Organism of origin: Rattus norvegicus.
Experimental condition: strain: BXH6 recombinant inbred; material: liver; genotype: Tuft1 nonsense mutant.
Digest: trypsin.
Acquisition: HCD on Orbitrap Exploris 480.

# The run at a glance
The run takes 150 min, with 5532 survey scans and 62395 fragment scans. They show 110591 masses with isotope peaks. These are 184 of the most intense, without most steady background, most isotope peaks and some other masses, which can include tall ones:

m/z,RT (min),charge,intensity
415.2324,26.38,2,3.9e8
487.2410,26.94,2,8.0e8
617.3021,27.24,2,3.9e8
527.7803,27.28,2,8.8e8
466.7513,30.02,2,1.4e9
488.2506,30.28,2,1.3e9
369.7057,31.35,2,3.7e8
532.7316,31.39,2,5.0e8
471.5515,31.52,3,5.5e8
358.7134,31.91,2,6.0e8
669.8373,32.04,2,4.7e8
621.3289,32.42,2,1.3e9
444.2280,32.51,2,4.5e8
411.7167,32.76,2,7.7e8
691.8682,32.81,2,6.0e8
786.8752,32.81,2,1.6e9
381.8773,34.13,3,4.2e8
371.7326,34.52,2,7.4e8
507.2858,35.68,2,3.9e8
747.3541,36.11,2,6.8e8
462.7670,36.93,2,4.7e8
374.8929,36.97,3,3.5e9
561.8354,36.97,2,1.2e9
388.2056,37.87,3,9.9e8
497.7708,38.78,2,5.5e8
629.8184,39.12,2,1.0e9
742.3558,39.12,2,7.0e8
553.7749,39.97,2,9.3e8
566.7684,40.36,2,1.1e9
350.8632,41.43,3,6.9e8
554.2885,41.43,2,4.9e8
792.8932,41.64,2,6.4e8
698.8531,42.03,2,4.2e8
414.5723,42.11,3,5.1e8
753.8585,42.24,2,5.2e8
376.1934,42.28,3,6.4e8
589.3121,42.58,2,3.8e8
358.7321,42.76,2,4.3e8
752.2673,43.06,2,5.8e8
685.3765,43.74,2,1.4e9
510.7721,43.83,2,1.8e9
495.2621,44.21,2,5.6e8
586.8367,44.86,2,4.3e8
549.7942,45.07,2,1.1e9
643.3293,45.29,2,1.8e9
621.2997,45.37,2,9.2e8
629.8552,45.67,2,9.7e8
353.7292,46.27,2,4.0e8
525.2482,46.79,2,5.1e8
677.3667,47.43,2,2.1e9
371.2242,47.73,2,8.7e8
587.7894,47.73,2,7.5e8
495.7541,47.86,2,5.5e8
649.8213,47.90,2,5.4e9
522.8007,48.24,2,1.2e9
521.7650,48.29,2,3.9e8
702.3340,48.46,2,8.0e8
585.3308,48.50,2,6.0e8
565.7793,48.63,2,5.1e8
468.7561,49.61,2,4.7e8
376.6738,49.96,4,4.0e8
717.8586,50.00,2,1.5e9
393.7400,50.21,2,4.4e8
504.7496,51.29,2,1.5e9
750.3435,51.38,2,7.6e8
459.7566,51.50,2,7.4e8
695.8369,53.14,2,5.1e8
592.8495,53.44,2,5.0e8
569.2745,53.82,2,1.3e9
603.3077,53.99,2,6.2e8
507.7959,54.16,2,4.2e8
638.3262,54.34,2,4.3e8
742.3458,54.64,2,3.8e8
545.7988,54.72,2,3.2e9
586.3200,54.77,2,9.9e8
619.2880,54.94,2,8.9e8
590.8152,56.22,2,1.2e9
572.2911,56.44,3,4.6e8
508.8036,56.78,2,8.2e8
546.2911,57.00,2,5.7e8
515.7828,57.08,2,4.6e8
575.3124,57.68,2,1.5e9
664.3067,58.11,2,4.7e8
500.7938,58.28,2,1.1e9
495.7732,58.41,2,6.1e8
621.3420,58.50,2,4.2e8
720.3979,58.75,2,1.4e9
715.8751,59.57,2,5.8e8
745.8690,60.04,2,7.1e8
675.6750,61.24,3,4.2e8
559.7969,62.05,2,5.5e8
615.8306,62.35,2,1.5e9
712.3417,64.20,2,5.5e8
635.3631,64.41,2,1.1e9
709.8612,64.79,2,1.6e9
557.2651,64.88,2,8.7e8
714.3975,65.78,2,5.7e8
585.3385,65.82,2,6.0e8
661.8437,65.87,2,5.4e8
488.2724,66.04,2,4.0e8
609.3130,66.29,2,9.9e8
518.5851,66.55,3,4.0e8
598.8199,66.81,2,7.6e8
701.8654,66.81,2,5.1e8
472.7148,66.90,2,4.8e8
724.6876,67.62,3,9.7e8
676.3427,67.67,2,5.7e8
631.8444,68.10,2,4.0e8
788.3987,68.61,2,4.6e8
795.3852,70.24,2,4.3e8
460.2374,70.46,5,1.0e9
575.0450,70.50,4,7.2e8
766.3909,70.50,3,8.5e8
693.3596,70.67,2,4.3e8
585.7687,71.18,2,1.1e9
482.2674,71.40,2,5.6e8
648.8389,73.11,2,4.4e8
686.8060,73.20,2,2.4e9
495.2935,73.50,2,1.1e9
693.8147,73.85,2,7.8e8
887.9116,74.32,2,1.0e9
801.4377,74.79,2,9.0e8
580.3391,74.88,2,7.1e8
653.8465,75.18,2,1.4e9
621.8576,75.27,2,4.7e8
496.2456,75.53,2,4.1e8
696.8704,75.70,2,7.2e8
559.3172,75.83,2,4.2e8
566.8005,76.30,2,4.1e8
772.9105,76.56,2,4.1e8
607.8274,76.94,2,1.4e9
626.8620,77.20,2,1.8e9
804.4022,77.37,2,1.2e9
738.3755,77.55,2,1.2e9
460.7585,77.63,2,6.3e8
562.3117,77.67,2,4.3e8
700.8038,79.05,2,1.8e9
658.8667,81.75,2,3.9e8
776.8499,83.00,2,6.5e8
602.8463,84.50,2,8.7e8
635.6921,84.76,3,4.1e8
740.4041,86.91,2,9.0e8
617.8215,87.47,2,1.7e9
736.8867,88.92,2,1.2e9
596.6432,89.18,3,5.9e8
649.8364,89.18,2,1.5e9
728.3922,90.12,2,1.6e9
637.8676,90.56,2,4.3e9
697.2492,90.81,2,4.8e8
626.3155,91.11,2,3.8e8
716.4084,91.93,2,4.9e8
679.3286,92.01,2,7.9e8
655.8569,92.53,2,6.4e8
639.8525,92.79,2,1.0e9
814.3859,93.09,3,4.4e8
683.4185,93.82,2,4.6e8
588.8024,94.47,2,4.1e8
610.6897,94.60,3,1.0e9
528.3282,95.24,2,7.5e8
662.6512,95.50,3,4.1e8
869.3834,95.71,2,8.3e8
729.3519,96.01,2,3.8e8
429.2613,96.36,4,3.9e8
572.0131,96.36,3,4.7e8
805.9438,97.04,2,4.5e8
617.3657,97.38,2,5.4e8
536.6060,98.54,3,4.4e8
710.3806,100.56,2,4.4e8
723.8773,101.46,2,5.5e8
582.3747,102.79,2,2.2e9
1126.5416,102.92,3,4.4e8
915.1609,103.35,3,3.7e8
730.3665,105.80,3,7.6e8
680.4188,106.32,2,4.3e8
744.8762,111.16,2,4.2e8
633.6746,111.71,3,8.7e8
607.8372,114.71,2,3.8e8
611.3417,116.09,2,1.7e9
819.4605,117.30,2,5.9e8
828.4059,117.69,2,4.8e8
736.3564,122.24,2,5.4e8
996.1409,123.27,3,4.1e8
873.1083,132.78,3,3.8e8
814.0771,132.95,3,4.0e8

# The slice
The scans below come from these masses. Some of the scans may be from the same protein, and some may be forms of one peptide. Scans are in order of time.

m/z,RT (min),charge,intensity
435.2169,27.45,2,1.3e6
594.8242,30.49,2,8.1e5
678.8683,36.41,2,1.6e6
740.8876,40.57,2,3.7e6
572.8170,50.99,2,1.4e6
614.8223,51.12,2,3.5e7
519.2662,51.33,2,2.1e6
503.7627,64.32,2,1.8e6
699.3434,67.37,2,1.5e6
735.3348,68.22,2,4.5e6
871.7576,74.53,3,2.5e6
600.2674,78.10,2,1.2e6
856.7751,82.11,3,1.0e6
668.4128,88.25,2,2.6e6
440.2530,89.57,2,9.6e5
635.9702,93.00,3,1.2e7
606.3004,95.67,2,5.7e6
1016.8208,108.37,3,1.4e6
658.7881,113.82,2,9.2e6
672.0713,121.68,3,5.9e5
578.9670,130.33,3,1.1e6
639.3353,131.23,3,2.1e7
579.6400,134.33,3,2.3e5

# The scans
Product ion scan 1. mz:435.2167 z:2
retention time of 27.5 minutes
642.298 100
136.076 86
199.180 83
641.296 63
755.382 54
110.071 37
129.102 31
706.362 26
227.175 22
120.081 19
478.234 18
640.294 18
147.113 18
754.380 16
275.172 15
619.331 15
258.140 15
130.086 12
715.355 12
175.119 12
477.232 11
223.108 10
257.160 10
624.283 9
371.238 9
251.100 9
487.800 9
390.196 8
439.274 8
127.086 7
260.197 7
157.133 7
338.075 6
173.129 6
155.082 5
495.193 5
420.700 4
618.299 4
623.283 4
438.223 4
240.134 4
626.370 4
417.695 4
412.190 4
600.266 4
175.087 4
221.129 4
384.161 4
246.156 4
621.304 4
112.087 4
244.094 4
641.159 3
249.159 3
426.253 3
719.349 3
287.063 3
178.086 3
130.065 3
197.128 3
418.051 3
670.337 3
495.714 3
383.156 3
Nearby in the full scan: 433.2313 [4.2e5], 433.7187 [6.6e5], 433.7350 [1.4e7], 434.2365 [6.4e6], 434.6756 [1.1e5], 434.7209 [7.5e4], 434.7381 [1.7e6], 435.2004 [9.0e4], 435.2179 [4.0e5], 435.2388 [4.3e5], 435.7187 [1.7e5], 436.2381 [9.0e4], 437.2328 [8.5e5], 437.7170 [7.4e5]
Labelled peaks:
ion	m/z
y1	147.113
y2	260.197
y5	619.331
y6	706.362
b2	251.100
y1-H2O	129.102
y1-NH3	130.086
a2	223.108
immonium Y	136.076
Proposed peptides:
1. YSTEELK | probable, 90%
Source protein: Ring finger protein 213 (Rnf213, A0A8I6AKP6)

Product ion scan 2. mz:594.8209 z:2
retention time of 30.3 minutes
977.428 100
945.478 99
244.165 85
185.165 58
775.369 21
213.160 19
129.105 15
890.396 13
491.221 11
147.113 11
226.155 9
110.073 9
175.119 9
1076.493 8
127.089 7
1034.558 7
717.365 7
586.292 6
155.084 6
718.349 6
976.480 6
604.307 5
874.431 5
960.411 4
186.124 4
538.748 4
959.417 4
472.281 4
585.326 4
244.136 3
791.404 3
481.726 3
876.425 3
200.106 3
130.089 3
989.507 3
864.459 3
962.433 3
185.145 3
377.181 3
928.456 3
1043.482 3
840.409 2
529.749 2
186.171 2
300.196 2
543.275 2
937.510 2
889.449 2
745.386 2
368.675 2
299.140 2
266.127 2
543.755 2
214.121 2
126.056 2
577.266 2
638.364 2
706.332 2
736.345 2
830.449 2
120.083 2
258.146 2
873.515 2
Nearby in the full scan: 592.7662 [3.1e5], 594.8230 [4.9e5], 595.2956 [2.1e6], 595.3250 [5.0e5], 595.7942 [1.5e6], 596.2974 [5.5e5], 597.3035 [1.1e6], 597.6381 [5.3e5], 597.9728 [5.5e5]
Labelled peaks:
ion	m/z
y1	147.113
y2	244.165
y4	472.281
y8	937.510
y9	1034.558
b2	155.084
b7	717.365
b8	830.449
b9	945.478
y1-NH3	130.089
y2-H2O	226.155
b9-NH3	928.456
a2	127.089
Proposed peptides:
1. GPPPRPDLDPK | secure, 99%
Source protein: TAP binding protein (Tapbp, A0ABK0LGP5)

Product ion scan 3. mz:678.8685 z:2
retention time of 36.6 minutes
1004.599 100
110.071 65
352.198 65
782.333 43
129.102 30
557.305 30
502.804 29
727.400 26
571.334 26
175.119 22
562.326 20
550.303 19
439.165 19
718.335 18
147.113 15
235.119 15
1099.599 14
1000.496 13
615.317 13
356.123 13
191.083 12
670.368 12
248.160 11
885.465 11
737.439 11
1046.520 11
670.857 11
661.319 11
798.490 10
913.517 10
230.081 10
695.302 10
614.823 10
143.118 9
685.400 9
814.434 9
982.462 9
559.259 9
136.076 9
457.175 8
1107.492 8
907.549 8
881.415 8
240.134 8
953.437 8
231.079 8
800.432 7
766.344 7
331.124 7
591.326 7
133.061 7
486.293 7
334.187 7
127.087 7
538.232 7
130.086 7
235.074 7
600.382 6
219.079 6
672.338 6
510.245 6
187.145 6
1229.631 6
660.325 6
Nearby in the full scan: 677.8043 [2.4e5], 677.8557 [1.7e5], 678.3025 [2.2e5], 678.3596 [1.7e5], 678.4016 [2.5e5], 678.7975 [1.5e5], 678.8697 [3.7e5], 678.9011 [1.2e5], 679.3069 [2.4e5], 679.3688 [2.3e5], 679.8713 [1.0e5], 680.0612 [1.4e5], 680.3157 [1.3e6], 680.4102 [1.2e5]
Labelled peaks:
ion	m/z
y1	175.119
y5	557.305
y6	685.400
y7	798.490
y8	913.517
y9	1099.599
y9++	550.303
y10++	614.823
b4	559.259
b5	672.338
b6	800.432
b2-H2O	240.134
precursor-NH3++	670.368
Proposed peptides:
1. KEWDLKPVADR | secure, 99%
Source protein: Delta-1-pyrroline-5-carboxylate dehydrogenase, mitochondrial (Aldh4a1, P0C2X9)

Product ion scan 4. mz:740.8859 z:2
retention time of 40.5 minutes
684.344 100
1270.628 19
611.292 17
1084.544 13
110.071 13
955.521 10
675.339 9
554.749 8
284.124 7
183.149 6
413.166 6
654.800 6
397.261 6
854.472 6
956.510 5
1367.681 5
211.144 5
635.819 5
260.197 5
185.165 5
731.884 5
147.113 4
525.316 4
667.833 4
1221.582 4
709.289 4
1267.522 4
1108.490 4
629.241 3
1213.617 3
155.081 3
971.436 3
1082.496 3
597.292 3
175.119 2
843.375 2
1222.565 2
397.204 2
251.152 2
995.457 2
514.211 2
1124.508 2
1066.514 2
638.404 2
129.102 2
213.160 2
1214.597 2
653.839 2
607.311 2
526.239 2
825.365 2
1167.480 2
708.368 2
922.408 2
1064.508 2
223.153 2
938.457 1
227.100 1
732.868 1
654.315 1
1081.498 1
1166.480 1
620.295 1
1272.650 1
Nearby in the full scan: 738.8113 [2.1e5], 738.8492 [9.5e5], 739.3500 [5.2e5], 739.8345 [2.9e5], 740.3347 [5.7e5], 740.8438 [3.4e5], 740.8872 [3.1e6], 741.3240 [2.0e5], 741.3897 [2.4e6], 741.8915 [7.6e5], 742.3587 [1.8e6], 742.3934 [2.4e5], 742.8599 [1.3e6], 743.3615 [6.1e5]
Labelled peaks:
ion	m/z
y1	147.113
y2	260.197
y3	397.261
y4	525.316
y5	638.404
y7	854.472
y8	955.521
y10	1213.617
y10++	607.311
y11	1270.628
y11++	635.819
y12	1367.681
y12++	684.344
b2	211.144
b4	397.204
b8	843.375
b11	1221.582
b11++	611.292
b12++	667.833
y1-H2O	129.102
y12-H2O++	675.339
b8-H2O	825.365
b9-H2O	938.457
b10-H2O	1066.514
a2	183.149
precursor-H2O++	731.884
internal PG	155.081
internal HI-CO	223.153
internal HI	251.152
internal PGE	284.124
internal PGEE	413.166
internal PGEET	514.211
internal PGEETD	629.241
immonium H	110.071
Proposed peptides:
1. IPGEETDTIQHIK | secure, 99%
Source protein: Carnitine O-palmitoyltransferase 1, liver isoform (Cpt1a, P32198)

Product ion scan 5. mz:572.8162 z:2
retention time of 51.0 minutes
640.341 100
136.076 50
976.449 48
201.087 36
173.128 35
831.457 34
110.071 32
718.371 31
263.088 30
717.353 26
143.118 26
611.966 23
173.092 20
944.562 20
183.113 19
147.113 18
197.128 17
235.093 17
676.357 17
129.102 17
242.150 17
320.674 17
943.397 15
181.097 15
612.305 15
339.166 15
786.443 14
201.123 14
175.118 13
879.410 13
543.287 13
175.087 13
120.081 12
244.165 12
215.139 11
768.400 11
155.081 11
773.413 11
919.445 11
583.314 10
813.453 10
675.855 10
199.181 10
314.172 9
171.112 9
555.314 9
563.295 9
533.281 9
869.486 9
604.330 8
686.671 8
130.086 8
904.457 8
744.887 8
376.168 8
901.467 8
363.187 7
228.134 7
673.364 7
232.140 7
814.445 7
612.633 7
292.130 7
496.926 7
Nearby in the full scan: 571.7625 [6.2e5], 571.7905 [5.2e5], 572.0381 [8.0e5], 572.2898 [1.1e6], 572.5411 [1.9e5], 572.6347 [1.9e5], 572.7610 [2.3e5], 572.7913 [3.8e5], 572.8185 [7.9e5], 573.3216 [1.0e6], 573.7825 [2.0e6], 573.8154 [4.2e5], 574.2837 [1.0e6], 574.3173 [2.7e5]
Labelled peaks:
ion	m/z
y1	147.113
y3	363.187
y5	604.330
y6	718.371
y7	831.457
b2	201.087
b3	314.172
y1-H2O	129.102
y1-NH3	130.086
y7-H2O	813.453
a2	173.092
Proposed peptides:
1. AEILNLQSEK | secure, 99%
Source protein: DNA repair protein RAD50 (Rad50, Q9JIL8)

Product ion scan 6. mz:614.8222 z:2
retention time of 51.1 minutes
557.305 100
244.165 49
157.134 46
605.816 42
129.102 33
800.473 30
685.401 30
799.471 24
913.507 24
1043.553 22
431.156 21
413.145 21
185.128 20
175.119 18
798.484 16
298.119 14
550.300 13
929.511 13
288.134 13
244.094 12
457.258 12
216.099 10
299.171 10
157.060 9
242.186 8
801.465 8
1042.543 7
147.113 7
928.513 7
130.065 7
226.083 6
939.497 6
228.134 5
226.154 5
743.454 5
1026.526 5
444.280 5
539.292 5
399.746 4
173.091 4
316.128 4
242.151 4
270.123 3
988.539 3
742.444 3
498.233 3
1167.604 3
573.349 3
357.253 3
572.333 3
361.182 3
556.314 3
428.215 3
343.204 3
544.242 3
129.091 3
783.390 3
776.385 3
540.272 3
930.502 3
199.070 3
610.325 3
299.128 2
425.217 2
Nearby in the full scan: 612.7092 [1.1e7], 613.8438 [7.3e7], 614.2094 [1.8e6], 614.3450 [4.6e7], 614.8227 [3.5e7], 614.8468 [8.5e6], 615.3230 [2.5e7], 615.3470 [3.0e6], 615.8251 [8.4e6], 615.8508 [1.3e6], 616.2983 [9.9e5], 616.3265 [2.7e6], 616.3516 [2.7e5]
Relative to scan 3, this peptide measures about 128.09 Da lighter. The peaks in common include that scan's y1, y5, y6, y7, y8 and y9++. Moved by the same mass: scan 3's b4 to 431.156 (b3 here), b5 to 544.242 (b4 here).
Labelled peaks:
ion	m/z
y1	175.119
y3	361.182
y5	557.305
y6	685.401
y6++	343.204
y7	798.484
y7++	399.746
y8	913.507
y8++	457.258
y9++	550.300
b2	316.128
b3	431.156
b4	544.242
b8	939.497
y5-H2O	539.292
y5-NH3	540.272
b2-H2O	298.119
b3-H2O	413.145
a2	288.134
precursor-H2O++	605.816
internal KP	226.154
internal LK	242.186
Proposed peptides:
1. EWDLKPVADR | secure, 99%
Source protein: Delta-1-pyrroline-5-carboxylate dehydrogenase, mitochondrial (Aldh4a1, P0C2X9)
Probable co-eluting peptide: ALNEGGLQSIPK [z=2] - y1 147.113, b2 185.128, y2 244.165, b3 299.171, b4 428.215, y4 444.280, y7 742.444, y8 799.471, y9 928.513

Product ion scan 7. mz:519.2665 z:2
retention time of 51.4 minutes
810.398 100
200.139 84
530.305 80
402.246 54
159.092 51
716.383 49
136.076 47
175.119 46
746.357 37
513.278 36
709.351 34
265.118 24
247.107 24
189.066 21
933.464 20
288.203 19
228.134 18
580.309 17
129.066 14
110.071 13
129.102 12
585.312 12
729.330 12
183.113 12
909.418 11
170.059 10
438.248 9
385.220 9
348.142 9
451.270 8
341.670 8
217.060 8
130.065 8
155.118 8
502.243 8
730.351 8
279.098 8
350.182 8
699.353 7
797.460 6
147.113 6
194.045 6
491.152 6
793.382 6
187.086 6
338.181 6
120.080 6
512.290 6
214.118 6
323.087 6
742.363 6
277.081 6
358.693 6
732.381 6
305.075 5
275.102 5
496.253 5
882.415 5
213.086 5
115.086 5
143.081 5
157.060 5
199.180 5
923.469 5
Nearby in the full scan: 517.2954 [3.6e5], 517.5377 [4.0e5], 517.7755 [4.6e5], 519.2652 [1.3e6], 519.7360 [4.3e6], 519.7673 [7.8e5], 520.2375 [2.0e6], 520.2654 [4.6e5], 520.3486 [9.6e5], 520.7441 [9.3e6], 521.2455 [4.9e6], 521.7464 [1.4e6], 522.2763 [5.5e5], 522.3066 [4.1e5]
Labelled peaks:
ion	m/z
y1	175.119
y2	338.181
y3	451.270
y4	580.309
y5	709.351
y6	810.398
b2	228.134
a2	200.139
immonium Y	136.076
Proposed peptides:
1. NLTEELYR | secure, 99%
Source protein: Ring finger protein 213 (Rnf213, A0A8I6AKP6)

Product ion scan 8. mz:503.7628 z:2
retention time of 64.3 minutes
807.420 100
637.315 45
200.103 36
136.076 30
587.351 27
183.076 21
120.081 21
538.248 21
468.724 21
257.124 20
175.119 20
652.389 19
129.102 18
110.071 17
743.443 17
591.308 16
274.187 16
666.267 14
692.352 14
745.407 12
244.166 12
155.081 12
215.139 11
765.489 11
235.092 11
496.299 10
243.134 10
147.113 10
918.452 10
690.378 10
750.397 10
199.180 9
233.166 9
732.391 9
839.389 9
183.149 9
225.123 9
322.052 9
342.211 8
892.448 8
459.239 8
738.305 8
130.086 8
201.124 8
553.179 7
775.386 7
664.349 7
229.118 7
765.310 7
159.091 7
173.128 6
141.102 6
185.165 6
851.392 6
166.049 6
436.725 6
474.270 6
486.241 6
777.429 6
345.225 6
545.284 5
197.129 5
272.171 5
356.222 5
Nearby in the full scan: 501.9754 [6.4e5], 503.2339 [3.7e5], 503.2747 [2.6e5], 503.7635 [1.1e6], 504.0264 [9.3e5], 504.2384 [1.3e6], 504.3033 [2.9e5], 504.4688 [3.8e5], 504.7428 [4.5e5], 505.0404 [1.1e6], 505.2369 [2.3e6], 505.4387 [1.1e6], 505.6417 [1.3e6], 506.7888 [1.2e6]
Labelled peaks:
ion	m/z
y1	175.119
y4	538.248
y5	637.315
y6	750.397
y7	807.420
b2	200.103
b3	257.124
y6-H2O	732.391
y8-NH3	918.452
y8-H2O++	459.239
b2-NH3	183.076
Proposed peptides:
1. AQGIVTC(+45.99)LR | secure, 99%
Source protein: NADH dehydrogenase (ubiquinone) complex I, assembly factor 6 (Ndufaf6, D3ZN43)

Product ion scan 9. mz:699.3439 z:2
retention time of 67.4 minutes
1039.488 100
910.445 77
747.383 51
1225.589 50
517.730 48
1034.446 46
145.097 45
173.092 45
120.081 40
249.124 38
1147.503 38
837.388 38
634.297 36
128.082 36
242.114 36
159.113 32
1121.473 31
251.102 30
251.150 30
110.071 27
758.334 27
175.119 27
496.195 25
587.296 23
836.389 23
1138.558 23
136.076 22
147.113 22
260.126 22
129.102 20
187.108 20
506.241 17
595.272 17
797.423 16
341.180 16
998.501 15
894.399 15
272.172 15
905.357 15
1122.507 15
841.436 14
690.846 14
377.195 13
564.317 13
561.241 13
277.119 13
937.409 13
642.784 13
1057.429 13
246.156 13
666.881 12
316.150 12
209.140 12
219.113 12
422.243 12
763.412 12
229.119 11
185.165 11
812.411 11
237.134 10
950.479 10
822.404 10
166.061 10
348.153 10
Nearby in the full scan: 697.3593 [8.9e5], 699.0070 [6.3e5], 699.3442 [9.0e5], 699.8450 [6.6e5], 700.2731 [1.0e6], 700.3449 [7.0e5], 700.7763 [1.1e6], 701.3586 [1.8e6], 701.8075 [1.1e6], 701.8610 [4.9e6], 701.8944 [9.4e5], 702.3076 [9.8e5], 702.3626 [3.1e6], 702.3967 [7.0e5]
Labelled peaks:
ion	m/z
y1	175.119
y2	246.156
y3	377.195
y4	506.241
y5	634.297
y6	747.383
y7	910.445
y8	1039.488
y9	1138.558
y10	1225.589
b2	173.092
b3	260.126
b3-H2O	242.114
b4-H2O	341.180
a2	145.097
internal SVE	316.150
immonium Y	136.076
Proposed peptides:
1. TASVEYLQEMAR | secure, 99%
Source protein: Ring finger protein 213 (Rnf213, A0A8I6AKP6)

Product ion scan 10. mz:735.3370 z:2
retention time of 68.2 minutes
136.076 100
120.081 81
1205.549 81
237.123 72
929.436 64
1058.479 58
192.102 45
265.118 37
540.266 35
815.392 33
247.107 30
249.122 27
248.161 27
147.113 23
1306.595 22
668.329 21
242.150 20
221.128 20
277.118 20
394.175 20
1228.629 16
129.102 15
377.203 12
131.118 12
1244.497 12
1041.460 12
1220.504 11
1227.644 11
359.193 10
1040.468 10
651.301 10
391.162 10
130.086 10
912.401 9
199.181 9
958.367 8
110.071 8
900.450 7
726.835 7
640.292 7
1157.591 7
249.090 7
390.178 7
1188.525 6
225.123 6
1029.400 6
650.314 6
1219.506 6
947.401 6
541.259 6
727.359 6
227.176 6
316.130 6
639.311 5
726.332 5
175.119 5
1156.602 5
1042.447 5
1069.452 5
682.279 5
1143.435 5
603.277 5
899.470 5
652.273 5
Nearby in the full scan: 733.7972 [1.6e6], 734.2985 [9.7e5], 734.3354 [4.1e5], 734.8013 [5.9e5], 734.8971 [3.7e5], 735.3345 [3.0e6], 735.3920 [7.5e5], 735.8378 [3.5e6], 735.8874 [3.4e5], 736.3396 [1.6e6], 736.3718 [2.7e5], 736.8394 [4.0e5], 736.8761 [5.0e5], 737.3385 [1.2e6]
Labelled peaks:
ion	m/z
y1	147.113
y2	248.161
y3	377.203
y4	540.266
y5	668.329
y6	815.392
y7	929.436
y8	1058.479
y9	1205.549
y9++	603.277
y10	1306.595
b2	265.118
y1-H2O	129.102
y1-NH3	130.086
y3-H2O	359.193
y5-H2O	650.314
y5-NH3	651.301
y8-H2O	1040.468
y8-NH3	1041.460
y9-NH3	1188.525
b2-H2O	247.107
b3-H2O	394.175
a2	237.123
precursor-H2O++	726.332
internal TF-CO	221.128
internal TF	249.122
internal FE	277.118
internal NFQ	390.178
internal FEN	391.162
immonium F	120.081
immonium Y	136.076
precursor-H2O++ isotope	726.835
Proposed peptides:
1. YTFENFQYETK | secure, 99%
Source protein: Myozenin 2 (Predicted), isoform CRA_a (Myoz2, A6HVI2)

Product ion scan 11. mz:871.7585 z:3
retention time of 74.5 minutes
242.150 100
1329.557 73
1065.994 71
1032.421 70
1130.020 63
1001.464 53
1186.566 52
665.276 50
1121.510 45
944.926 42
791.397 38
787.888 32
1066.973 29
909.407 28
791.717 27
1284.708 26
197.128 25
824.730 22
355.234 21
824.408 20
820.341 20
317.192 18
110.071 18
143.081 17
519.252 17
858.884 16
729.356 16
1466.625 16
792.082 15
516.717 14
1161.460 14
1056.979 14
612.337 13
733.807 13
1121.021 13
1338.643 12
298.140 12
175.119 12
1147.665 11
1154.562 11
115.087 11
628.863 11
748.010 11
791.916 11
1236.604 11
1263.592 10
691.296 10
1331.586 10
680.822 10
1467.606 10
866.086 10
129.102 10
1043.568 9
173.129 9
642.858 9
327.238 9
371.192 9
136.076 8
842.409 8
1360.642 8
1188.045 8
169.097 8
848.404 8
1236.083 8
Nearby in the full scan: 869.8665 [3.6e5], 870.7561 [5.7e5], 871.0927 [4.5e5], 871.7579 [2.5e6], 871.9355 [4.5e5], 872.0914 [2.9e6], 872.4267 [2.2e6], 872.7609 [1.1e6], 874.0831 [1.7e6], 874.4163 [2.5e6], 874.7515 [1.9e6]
Labelled peaks:
ion	m/z
y1	175.119
y3	317.192
y5	519.252
y7	691.296
y8	820.341
y10	1032.421
y10++	516.717
y11	1161.460
y13	1329.557
y13++	665.276
y14	1466.625
y14++	733.807
y16++	858.884
y17++	909.407
y18++	944.926
y19++	1001.464
y20++	1065.994
y21++	1130.020
y22++	1186.566
y23++	1236.083
b2	143.081
b3	242.150
b4	355.234
b6	612.337
b11	1147.665
b12	1284.708
b12++	642.858
y20-H2O++	1056.979
y21-H2O++	1121.021
y21-NH3++	1121.510
a2	115.087
a4	327.238
precursor-NH3+++	866.086
internal PA	169.097
internal PAE	298.140
internal LQE	371.192
immonium H	110.071
Proposed peptides:
1. AAVLQELATHLHPAEPDEGDSDAAR | secure, 99%
Source protein: LRAT domain containing 2 (Lratd2, D3ZV96)

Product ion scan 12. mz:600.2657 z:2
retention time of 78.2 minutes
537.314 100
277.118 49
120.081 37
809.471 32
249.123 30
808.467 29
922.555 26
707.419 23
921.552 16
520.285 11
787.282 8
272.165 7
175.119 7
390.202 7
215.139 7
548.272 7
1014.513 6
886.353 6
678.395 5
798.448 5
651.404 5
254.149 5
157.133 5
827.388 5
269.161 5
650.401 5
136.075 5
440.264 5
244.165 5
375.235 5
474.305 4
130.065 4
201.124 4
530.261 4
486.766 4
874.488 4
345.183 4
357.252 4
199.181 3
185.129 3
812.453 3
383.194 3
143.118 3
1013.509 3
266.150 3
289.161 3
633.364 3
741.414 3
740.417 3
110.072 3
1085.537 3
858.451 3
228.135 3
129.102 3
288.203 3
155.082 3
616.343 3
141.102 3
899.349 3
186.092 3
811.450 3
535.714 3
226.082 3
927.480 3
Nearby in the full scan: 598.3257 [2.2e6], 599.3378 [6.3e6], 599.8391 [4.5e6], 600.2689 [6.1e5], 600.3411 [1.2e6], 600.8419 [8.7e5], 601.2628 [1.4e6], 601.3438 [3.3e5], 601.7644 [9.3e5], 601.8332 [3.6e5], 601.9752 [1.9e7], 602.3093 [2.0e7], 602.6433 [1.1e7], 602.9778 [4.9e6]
Labelled peaks:
ion	m/z
y1	175.119
y2	288.203
y3	375.235
y4	474.305
y6	678.395
y7	827.388
b2-H2O	226.082
immonium F	120.081
Proposed peptides:
1. ENEC(+45.99)GFVSLR | probable, 90%
Source protein: Ring finger protein 213 (Rnf213, A0A8I6AKP6)

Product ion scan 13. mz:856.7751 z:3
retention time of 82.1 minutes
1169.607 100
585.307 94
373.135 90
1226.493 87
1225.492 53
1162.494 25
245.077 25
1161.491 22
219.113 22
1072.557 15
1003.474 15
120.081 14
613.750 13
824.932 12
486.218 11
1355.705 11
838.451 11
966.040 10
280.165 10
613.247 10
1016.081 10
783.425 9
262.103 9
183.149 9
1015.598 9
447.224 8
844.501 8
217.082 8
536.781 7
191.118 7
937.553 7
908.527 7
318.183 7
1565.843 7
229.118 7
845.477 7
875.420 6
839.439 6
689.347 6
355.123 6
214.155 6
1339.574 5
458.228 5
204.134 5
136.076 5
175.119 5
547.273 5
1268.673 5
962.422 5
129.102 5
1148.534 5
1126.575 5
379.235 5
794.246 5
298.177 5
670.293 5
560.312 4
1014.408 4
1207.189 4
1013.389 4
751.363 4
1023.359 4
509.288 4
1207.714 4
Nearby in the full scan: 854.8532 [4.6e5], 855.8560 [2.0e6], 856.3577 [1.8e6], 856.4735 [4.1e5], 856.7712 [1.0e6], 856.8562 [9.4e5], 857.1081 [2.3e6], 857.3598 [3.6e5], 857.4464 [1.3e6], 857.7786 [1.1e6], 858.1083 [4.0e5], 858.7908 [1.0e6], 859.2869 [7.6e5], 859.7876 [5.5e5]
Labelled peaks:
ion	m/z
y1	175.119
y9	1072.557
y9++	536.781
y10	1169.607
y10++	585.307
y11	1268.673
y12	1355.705
y14	1565.843
y14++	783.425
b2	219.113
b3	318.183
b4	447.224
b5	560.312
b6	689.347
b8	875.420
b9	1003.474
y15-H2O++	838.451
a2	191.118
internal PIS-H2O	280.165
internal PIS	298.177
immonium F	120.081
immonium Y	136.076
Proposed peptides:
1. FAVELEGEQPISVPPSTNHVVYR | secure, 99%
Source protein: Delta-1-pyrroline-5-carboxylate dehydrogenase, mitochondrial (Aldh4a1, P0C2X9)
Probable co-eluting peptide: DEQIPDGM(+15.99)C(+45.99)IDVEGK [z=2] - y2 204.134, b2 245.077, b3 373.135, b4 486.218, y5 547.273, y11 1225.492

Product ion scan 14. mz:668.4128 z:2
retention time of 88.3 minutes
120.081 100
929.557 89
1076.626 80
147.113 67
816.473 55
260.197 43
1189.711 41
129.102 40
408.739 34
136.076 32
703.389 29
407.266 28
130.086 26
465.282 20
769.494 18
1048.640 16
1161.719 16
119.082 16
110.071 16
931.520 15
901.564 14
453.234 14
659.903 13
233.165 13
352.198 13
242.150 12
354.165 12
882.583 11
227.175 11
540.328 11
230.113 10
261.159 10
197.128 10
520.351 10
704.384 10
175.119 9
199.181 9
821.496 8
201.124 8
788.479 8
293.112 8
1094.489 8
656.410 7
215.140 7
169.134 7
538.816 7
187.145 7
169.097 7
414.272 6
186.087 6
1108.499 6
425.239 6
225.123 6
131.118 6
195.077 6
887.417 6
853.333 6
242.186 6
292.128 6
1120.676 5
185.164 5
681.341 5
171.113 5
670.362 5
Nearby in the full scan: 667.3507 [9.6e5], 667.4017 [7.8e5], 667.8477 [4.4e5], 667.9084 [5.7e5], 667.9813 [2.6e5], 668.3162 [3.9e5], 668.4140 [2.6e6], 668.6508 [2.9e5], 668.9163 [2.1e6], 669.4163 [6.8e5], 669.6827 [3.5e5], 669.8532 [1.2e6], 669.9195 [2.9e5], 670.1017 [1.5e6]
Labelled peaks:
ion	m/z
y1	147.113
y2	260.197
y3	407.266
y4	520.351
b5	540.328
b6	703.389
b6++	352.198
b7	816.473
b7++	408.739
b8	929.557
b8++	465.282
b9	1076.626
b9++	538.816
b10	1189.711
y1-H2O	129.102
y1-NH3	130.086
y2-H2O	242.186
a7	788.479
a8	901.564
a10	1161.719
precursor-NH3++	659.903
internal LL-CO	199.181
internal LL	227.175
internal LF-CO	233.165
internal LF	261.159
internal QY	292.128
immonium F	120.081
immonium Y	136.076
Proposed peptides:
1. RALAQYLLFLK | secure, 99%
Source protein: Peroxisomal membrane protein 2 (Pxmp2, G3V9N2)

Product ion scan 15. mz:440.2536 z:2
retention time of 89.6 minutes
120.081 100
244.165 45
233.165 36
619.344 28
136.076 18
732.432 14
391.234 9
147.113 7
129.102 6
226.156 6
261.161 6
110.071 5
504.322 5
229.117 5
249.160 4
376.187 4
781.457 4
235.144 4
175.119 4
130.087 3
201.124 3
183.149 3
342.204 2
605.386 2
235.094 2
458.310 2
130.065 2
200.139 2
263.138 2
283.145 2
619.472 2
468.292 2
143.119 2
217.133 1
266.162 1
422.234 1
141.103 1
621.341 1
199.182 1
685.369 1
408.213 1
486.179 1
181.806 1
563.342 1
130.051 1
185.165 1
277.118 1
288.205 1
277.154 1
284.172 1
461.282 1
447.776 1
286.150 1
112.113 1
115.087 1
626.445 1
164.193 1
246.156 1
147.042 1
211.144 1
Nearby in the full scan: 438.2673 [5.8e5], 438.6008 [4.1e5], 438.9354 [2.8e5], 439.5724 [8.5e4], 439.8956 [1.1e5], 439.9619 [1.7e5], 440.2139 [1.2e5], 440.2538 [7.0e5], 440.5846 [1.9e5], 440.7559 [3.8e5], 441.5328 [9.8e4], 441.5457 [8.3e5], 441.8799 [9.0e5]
Labelled peaks:
ion	m/z
y1	147.113
y2	244.165
y3	391.234
y4	504.322
y5	619.344
y6	732.432
b2	261.161
b3	376.187
y1-H2O	129.102
y1-NH3	130.087
y2-H2O	226.156
a2	233.165
internal LD-CO	201.124
internal LD	229.117
internal LDI	342.204
immonium F	120.081
Proposed peptides:
1. FLDIFPK | secure, 99%
Source protein: Ring finger protein 213 (Rnf213, A0A8I6AKP6)

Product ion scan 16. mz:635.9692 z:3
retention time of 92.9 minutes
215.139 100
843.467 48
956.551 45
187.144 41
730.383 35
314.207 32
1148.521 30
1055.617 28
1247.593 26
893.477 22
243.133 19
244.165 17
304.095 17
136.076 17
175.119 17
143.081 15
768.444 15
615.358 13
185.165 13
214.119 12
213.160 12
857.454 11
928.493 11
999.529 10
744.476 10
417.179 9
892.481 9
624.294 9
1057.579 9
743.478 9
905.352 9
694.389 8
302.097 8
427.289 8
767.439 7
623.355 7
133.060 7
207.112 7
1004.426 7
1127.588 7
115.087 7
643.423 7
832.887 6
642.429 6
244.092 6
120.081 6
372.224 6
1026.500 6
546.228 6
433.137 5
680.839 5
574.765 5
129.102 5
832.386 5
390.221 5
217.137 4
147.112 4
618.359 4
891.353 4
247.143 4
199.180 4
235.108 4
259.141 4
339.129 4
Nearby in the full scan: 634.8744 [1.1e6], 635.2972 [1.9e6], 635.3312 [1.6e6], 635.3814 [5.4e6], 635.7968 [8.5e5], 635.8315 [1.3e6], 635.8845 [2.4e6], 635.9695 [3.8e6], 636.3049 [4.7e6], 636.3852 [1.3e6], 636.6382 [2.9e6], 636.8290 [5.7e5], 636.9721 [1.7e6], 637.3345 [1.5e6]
Labelled peaks:
ion	m/z
y1	147.112
y2	244.165
y5	623.355
y6	694.389
y7	857.454
y8	928.493
y9	999.529
y10	1148.521
y10++	574.765
y11	1247.593
y11++	624.294
y12++	680.839
y15++	832.386
b2	243.133
b5	546.228
y1-H2O	129.102
a2	215.139
internal EGD	302.097
internal GDM	304.095
internal GDMI	417.179
internal EGDM	433.137
immonium Y	136.076
y15++ isotope	832.887
Proposed peptides:
1. IEGDMIVC(+45.99)AAYAHELPK | secure, 99%
Source protein: Large ribosomal subunit protein uL18 (Rpl5, P09895)

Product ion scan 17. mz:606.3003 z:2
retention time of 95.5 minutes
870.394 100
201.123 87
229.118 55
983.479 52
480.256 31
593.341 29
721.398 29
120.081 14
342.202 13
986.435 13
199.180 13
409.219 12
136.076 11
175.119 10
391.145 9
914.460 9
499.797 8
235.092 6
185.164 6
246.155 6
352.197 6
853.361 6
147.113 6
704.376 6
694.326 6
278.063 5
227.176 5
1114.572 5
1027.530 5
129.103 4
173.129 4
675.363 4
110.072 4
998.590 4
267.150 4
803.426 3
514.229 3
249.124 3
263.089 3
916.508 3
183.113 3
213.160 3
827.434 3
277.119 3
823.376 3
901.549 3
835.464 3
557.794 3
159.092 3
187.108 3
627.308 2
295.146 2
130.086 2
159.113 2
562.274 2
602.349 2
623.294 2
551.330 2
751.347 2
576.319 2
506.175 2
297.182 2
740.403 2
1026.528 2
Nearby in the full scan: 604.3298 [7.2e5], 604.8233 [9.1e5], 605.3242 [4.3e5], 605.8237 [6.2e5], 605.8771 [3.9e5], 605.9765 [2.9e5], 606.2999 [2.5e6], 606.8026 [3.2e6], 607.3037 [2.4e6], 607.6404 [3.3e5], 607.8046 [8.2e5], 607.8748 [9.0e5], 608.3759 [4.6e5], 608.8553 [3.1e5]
Labelled peaks:
ion	m/z
y1	175.119
y2	246.155
y3	409.219
y4	480.256
y5	593.341
y6	721.398
y7	870.394
y8	983.479
b2	229.118
b3	342.202
y5-NH3	576.319
y6-NH3	704.376
y7-NH3	853.361
a2	201.123
internal II-CO	199.180
internal II	227.176
internal IC(+45.99)-CO	235.092
internal IC(+45.99)	263.089
internal C(+45.99)Q	278.063
internal IC(+45.99)Q	391.145
immonium Y	136.076
Proposed peptides:
1. DIIC(+45.99)QIAYAR | secure, 99%
Source protein: Large ribosomal subunit protein uL18 (Rpl5, P09895)

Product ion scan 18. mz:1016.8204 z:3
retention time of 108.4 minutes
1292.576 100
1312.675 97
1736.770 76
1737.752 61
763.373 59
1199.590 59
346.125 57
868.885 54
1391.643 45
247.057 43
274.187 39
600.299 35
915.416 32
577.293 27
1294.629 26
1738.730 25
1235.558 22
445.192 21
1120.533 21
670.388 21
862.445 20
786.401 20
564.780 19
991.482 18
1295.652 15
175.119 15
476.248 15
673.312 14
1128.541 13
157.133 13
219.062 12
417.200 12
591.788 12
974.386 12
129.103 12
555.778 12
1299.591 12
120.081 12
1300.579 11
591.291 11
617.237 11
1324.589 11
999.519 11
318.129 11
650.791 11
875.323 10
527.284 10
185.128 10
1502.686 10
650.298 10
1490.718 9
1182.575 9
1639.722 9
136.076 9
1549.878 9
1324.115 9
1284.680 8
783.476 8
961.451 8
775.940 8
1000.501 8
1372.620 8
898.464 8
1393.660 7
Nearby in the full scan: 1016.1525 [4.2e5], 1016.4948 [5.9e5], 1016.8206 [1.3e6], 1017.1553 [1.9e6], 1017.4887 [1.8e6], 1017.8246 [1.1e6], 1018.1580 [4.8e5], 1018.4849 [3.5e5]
Labelled peaks:
ion	m/z
y1	175.119
y2	274.187
y4	476.248
y5	577.293
y6	763.373
y7	862.445
y8	991.482
y9	1120.533
y10	1235.558
y11	1292.576
y12	1391.643
y13	1490.718
y14	1639.722
y15	1736.770
y15++	868.885
b2	185.128
b5	527.284
b8	898.464
b9	999.519
b10++	564.780
b11	1199.590
b11++	600.299
b12	1312.675
b10-H2O++	555.778
b11-NH3	1182.575
b11-H2O++	591.291
b11-NH3++	591.788
b12-NH3	1295.652
a2	157.133
a12	1284.680
internal PC(+45.99)-CO	219.062
internal PC(+45.99)	247.057
internal PC(+45.99)V	346.125
internal PC(+45.99)VV	445.192
Proposed peptides:
1. ALNDLKDQTEAIPC(+45.99)VVGDEEVWTSDVR | secure, 99%
Source protein: Delta-1-pyrroline-5-carboxylate dehydrogenase, mitochondrial (Aldh4a1, P0C2X9)

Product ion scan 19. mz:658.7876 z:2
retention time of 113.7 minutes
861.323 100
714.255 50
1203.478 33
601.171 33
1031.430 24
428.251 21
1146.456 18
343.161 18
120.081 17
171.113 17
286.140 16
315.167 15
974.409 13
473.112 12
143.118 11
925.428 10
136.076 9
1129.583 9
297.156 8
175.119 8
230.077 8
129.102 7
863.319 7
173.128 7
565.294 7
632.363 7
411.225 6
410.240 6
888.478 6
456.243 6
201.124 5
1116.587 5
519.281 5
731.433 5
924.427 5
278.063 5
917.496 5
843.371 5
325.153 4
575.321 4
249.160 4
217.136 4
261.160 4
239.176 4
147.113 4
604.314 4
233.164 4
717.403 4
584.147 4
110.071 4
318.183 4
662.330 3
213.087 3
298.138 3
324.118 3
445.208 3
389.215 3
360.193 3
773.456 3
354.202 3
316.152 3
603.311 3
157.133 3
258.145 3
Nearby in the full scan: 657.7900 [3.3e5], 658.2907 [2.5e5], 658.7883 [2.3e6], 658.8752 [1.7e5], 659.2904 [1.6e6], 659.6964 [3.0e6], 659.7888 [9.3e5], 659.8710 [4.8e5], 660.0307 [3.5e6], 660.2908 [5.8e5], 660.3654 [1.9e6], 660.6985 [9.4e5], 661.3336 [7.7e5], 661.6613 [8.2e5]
Labelled peaks:
ion	m/z
y1	175.119
y2	324.118
y3	473.112
y4	601.171
y5	714.255
y6	861.323
y7	974.409
y8	1031.430
y9	1146.456
y10	1203.478
b2	171.113
b3	286.140
b4	343.161
b5	456.243
b6	603.311
y4-NH3	584.147
b4-H2O	325.153
a2	143.118
a3	258.145
a4	315.167
a5	428.251
a6	575.321
internal GDG	230.077
internal LF-CO	233.164
internal LF	261.160
internal QC(+45.99)	278.063
internal GLF	318.183
internal FLQ	389.215
immonium F	120.081
Proposed peptides:
1. LGDGLFLQC(+45.99)C(+45.99)R | secure, 99%
Source protein: Isocitrate dehydrogenase [NAD] subunit, mitochondrial (Idh3g, A0A8I6AU67)

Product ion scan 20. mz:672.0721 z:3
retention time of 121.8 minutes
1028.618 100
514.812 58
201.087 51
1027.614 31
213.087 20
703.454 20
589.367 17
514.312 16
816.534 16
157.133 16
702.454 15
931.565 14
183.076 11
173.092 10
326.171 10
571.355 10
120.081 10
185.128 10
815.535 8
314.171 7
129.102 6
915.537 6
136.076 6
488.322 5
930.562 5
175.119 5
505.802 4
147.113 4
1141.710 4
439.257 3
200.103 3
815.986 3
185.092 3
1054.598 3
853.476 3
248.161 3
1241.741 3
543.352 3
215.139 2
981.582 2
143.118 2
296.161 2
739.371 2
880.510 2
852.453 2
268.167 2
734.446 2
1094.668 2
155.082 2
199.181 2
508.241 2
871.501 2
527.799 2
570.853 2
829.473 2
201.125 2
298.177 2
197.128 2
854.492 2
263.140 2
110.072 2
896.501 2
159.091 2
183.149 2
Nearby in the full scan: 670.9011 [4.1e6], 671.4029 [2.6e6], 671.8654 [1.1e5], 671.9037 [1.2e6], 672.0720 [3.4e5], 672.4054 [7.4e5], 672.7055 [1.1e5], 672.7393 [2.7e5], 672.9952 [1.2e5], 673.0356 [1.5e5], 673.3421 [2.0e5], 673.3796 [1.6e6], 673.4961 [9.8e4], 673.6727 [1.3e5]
Labelled peaks:
ion	m/z
y1	147.113
y2	248.161
y5	543.352
y7	853.476
y8	981.582
y9	1094.668
y10	1241.741
y12++	734.446
y13++	815.986
y15++	915.537
b2	185.128
y1-H2O	129.102
y4-NH3++	215.139
y14-NH3++	871.501
a2	157.133
immonium F	120.081
immonium Y	136.076
Proposed peptides:
1. ALAQYLLFLKFYPVVTK | probable, 90%
Source protein: Peroxisomal membrane protein 2 (Pxmp2, G3V9N2)
Probable co-eluting peptide: EALPDILTSIIR [z=2] - y1 175.119, b2 201.087, b3 314.171, y4 488.322, y5 589.367, y6 702.454, y7 815.535, y8 930.562, y9 1027.614

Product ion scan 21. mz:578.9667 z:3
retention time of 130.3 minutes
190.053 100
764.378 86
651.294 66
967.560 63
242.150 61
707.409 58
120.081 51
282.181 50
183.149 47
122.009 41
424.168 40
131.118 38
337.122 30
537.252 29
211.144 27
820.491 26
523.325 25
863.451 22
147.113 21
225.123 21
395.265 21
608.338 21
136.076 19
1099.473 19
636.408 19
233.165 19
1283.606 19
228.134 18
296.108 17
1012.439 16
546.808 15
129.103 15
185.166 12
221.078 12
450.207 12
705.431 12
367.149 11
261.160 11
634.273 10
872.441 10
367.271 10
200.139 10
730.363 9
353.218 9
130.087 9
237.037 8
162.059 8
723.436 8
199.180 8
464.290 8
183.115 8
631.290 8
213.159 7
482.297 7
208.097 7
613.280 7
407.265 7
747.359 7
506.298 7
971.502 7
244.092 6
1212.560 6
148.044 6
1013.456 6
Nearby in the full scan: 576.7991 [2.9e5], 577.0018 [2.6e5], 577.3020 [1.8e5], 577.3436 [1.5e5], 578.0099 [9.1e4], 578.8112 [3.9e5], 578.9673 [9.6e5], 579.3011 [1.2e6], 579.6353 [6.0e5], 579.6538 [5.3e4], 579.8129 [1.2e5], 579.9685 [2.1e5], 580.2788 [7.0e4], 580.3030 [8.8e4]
Labelled peaks:
ion	m/z
y1	147.113
y2	296.108
y3	367.149
y4	424.168
y5	537.252
y6	651.294
y7	764.378
y8	863.451
y9	1012.439
y10	1099.473
y11	1212.560
y12	1283.606
y14++	747.359
b2	242.150
b5	523.325
b6	636.408
b7	723.436
b8	872.441
b9	971.502
y1-H2O	129.103
y1-NH3	130.087
y6-NH3	634.273
b2-NH3	225.123
b5-NH3	506.298
b7-H2O	705.431
internal PIA	282.181
internal PIAL	395.265
internal PIALS	482.297
internal PIALSC(+45.99)	631.290
Proposed peptides:
1. LQPIALSC(+45.99)VLNIGAC(+45.99)K | secure, 99%
Source protein: Peptidyl-prolyl cis-trans isomerase D (Ppid, Q6DGG0)

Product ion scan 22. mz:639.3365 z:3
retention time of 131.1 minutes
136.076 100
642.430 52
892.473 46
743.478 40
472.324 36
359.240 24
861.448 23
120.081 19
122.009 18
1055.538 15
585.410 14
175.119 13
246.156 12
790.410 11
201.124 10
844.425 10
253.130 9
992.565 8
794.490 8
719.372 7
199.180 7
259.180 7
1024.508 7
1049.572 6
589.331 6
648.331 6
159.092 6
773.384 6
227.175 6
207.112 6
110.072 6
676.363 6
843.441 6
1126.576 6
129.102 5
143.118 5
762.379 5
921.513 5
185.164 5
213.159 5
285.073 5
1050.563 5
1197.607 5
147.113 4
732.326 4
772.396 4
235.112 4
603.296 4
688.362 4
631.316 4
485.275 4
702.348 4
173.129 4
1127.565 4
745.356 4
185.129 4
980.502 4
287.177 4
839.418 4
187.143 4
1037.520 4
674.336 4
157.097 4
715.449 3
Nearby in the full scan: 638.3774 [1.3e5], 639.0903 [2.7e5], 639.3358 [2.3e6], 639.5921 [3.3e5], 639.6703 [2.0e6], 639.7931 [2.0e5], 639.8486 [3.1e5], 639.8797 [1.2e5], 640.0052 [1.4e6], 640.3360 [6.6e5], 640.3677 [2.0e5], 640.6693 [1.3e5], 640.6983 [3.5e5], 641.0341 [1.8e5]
Labelled peaks:
ion	m/z
y1	175.119
y2	246.156
y3	359.240
y4	472.324
y5	585.410
y6	642.430
y7	743.478
y8	892.473
y9	1055.538
y10	1126.576
y11	1197.607
y14++	773.384
b2	157.097
b5	485.275
b6	648.331
b7	719.372
b8	790.410
b9	861.448
b10	1024.508
y9-H2O	1037.520
b7-NH3	702.348
b8-H2O	772.396
b9-H2O	843.441
b9-NH3	844.425
a2	129.102
internal LA	185.129
internal LL-CO	199.180
internal LL	227.175
immonium Y	136.076
Proposed peptides:
1. VGLTNYAAAYC(+45.99)TGLLLAR | probable, 90%
Source protein: Large ribosomal subunit protein uL18 (Rpl5, P09895)

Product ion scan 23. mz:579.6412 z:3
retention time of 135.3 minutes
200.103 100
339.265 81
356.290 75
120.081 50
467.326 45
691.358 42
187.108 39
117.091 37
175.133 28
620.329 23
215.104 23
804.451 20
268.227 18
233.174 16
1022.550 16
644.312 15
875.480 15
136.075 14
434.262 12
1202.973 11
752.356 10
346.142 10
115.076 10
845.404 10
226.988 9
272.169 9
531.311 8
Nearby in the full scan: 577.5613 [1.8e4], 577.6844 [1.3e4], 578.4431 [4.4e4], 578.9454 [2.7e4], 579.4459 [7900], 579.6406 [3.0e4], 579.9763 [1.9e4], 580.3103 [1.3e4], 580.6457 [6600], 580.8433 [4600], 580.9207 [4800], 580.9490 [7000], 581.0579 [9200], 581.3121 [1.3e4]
Labelled peaks:
ion	m/z
y4	434.262
y6	620.329
y7	691.358
y8	804.451
y9	875.480
y10	1022.550
b2	215.104
b3	346.142
b6	644.312
a2	187.108
immonium F	120.081
Proposed peptides:
1. DVMLNAAFALAADISSK | probable, 90%
Source protein: Delta(3,5)-Delta(2,4)-dienoyl-CoA isomerase, mitochondrial (Ech1, Q62651)

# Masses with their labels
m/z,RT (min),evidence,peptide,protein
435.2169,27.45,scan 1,YSTEELK,Rnf213
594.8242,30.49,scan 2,GPPPRPDLDPK,Tapbp
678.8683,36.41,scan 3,KEWDLKPVADR,Aldh4a1
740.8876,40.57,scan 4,IPGEETDTIQHIK,Cpt1a
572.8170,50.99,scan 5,AEILNLQSEK,Rad50
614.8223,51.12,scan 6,EWDLKPVADR,Aldh4a1
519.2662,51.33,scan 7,NLTEELYR,Rnf213
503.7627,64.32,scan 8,AQGIVTC(+45.99)LR,Ndufaf6
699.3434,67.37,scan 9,TASVEYLQEMAR,Rnf213
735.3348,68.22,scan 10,YTFENFQYETK,Myoz2
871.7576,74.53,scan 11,AAVLQELATHLHPAEPDEGDSDAAR,Lratd2
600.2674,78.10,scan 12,ENEC(+45.99)GFVSLR,Rnf213
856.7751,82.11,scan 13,FAVELEGEQPISVPPSTNHVVYR,Aldh4a1
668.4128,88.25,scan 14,RALAQYLLFLK,Pxmp2
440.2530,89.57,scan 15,FLDIFPK,Rnf213
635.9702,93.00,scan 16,IEGDMIVC(+45.99)AAYAHELPK,Rpl5
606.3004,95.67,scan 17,DIIC(+45.99)QIAYAR,Rpl5
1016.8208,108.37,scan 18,ALNDLKDQTEAIPC(+45.99)VVGDEEVWTSDVR,Aldh4a1
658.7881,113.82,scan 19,LGDGLFLQC(+45.99)C(+45.99)R,Idh3g
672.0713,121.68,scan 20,ALAQYLLFLKFYPVVTK,Pxmp2
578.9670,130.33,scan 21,LQPIALSC(+45.99)VLNIGAC(+45.99)K,Ppid
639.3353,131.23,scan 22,VGLTNYAAAYC(+45.99)TGLLLAR,Rpl5
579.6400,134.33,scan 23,DVMLNAAFALAADISSK,Ech1

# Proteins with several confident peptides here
- Scans 1, 7, 9, 12 and 15: 5 peptides of Ring finger protein 213 (Rnf213, A0A8I6AKP6). These scans cover residues 1553-1559, 2094-2100, 2601-2610, 3210-3217 and 4179-4190 of its 5158 residues.
- Scans 3, 6, 13 and 18: 4 peptides of Delta-1-pyrroline-5-carboxylate dehydrogenase, mitochondrial (Aldh4a1, P0C2X9). These scans cover residues 52-78, 113-123 and 175-197 of its 563 residues.
- Scans 14 and 20: 2 peptides of Peroxisomal membrane protein 2 (Pxmp2, G3V9N2). These scans cover residues 20-37 of its 227 residues.
- Scans 16, 17 and 22: 3 peptides of Large ribosomal subunit protein uL18 (Rpl5, P09895). These scans cover residues 59-85 and 90-107 of its 297 residues.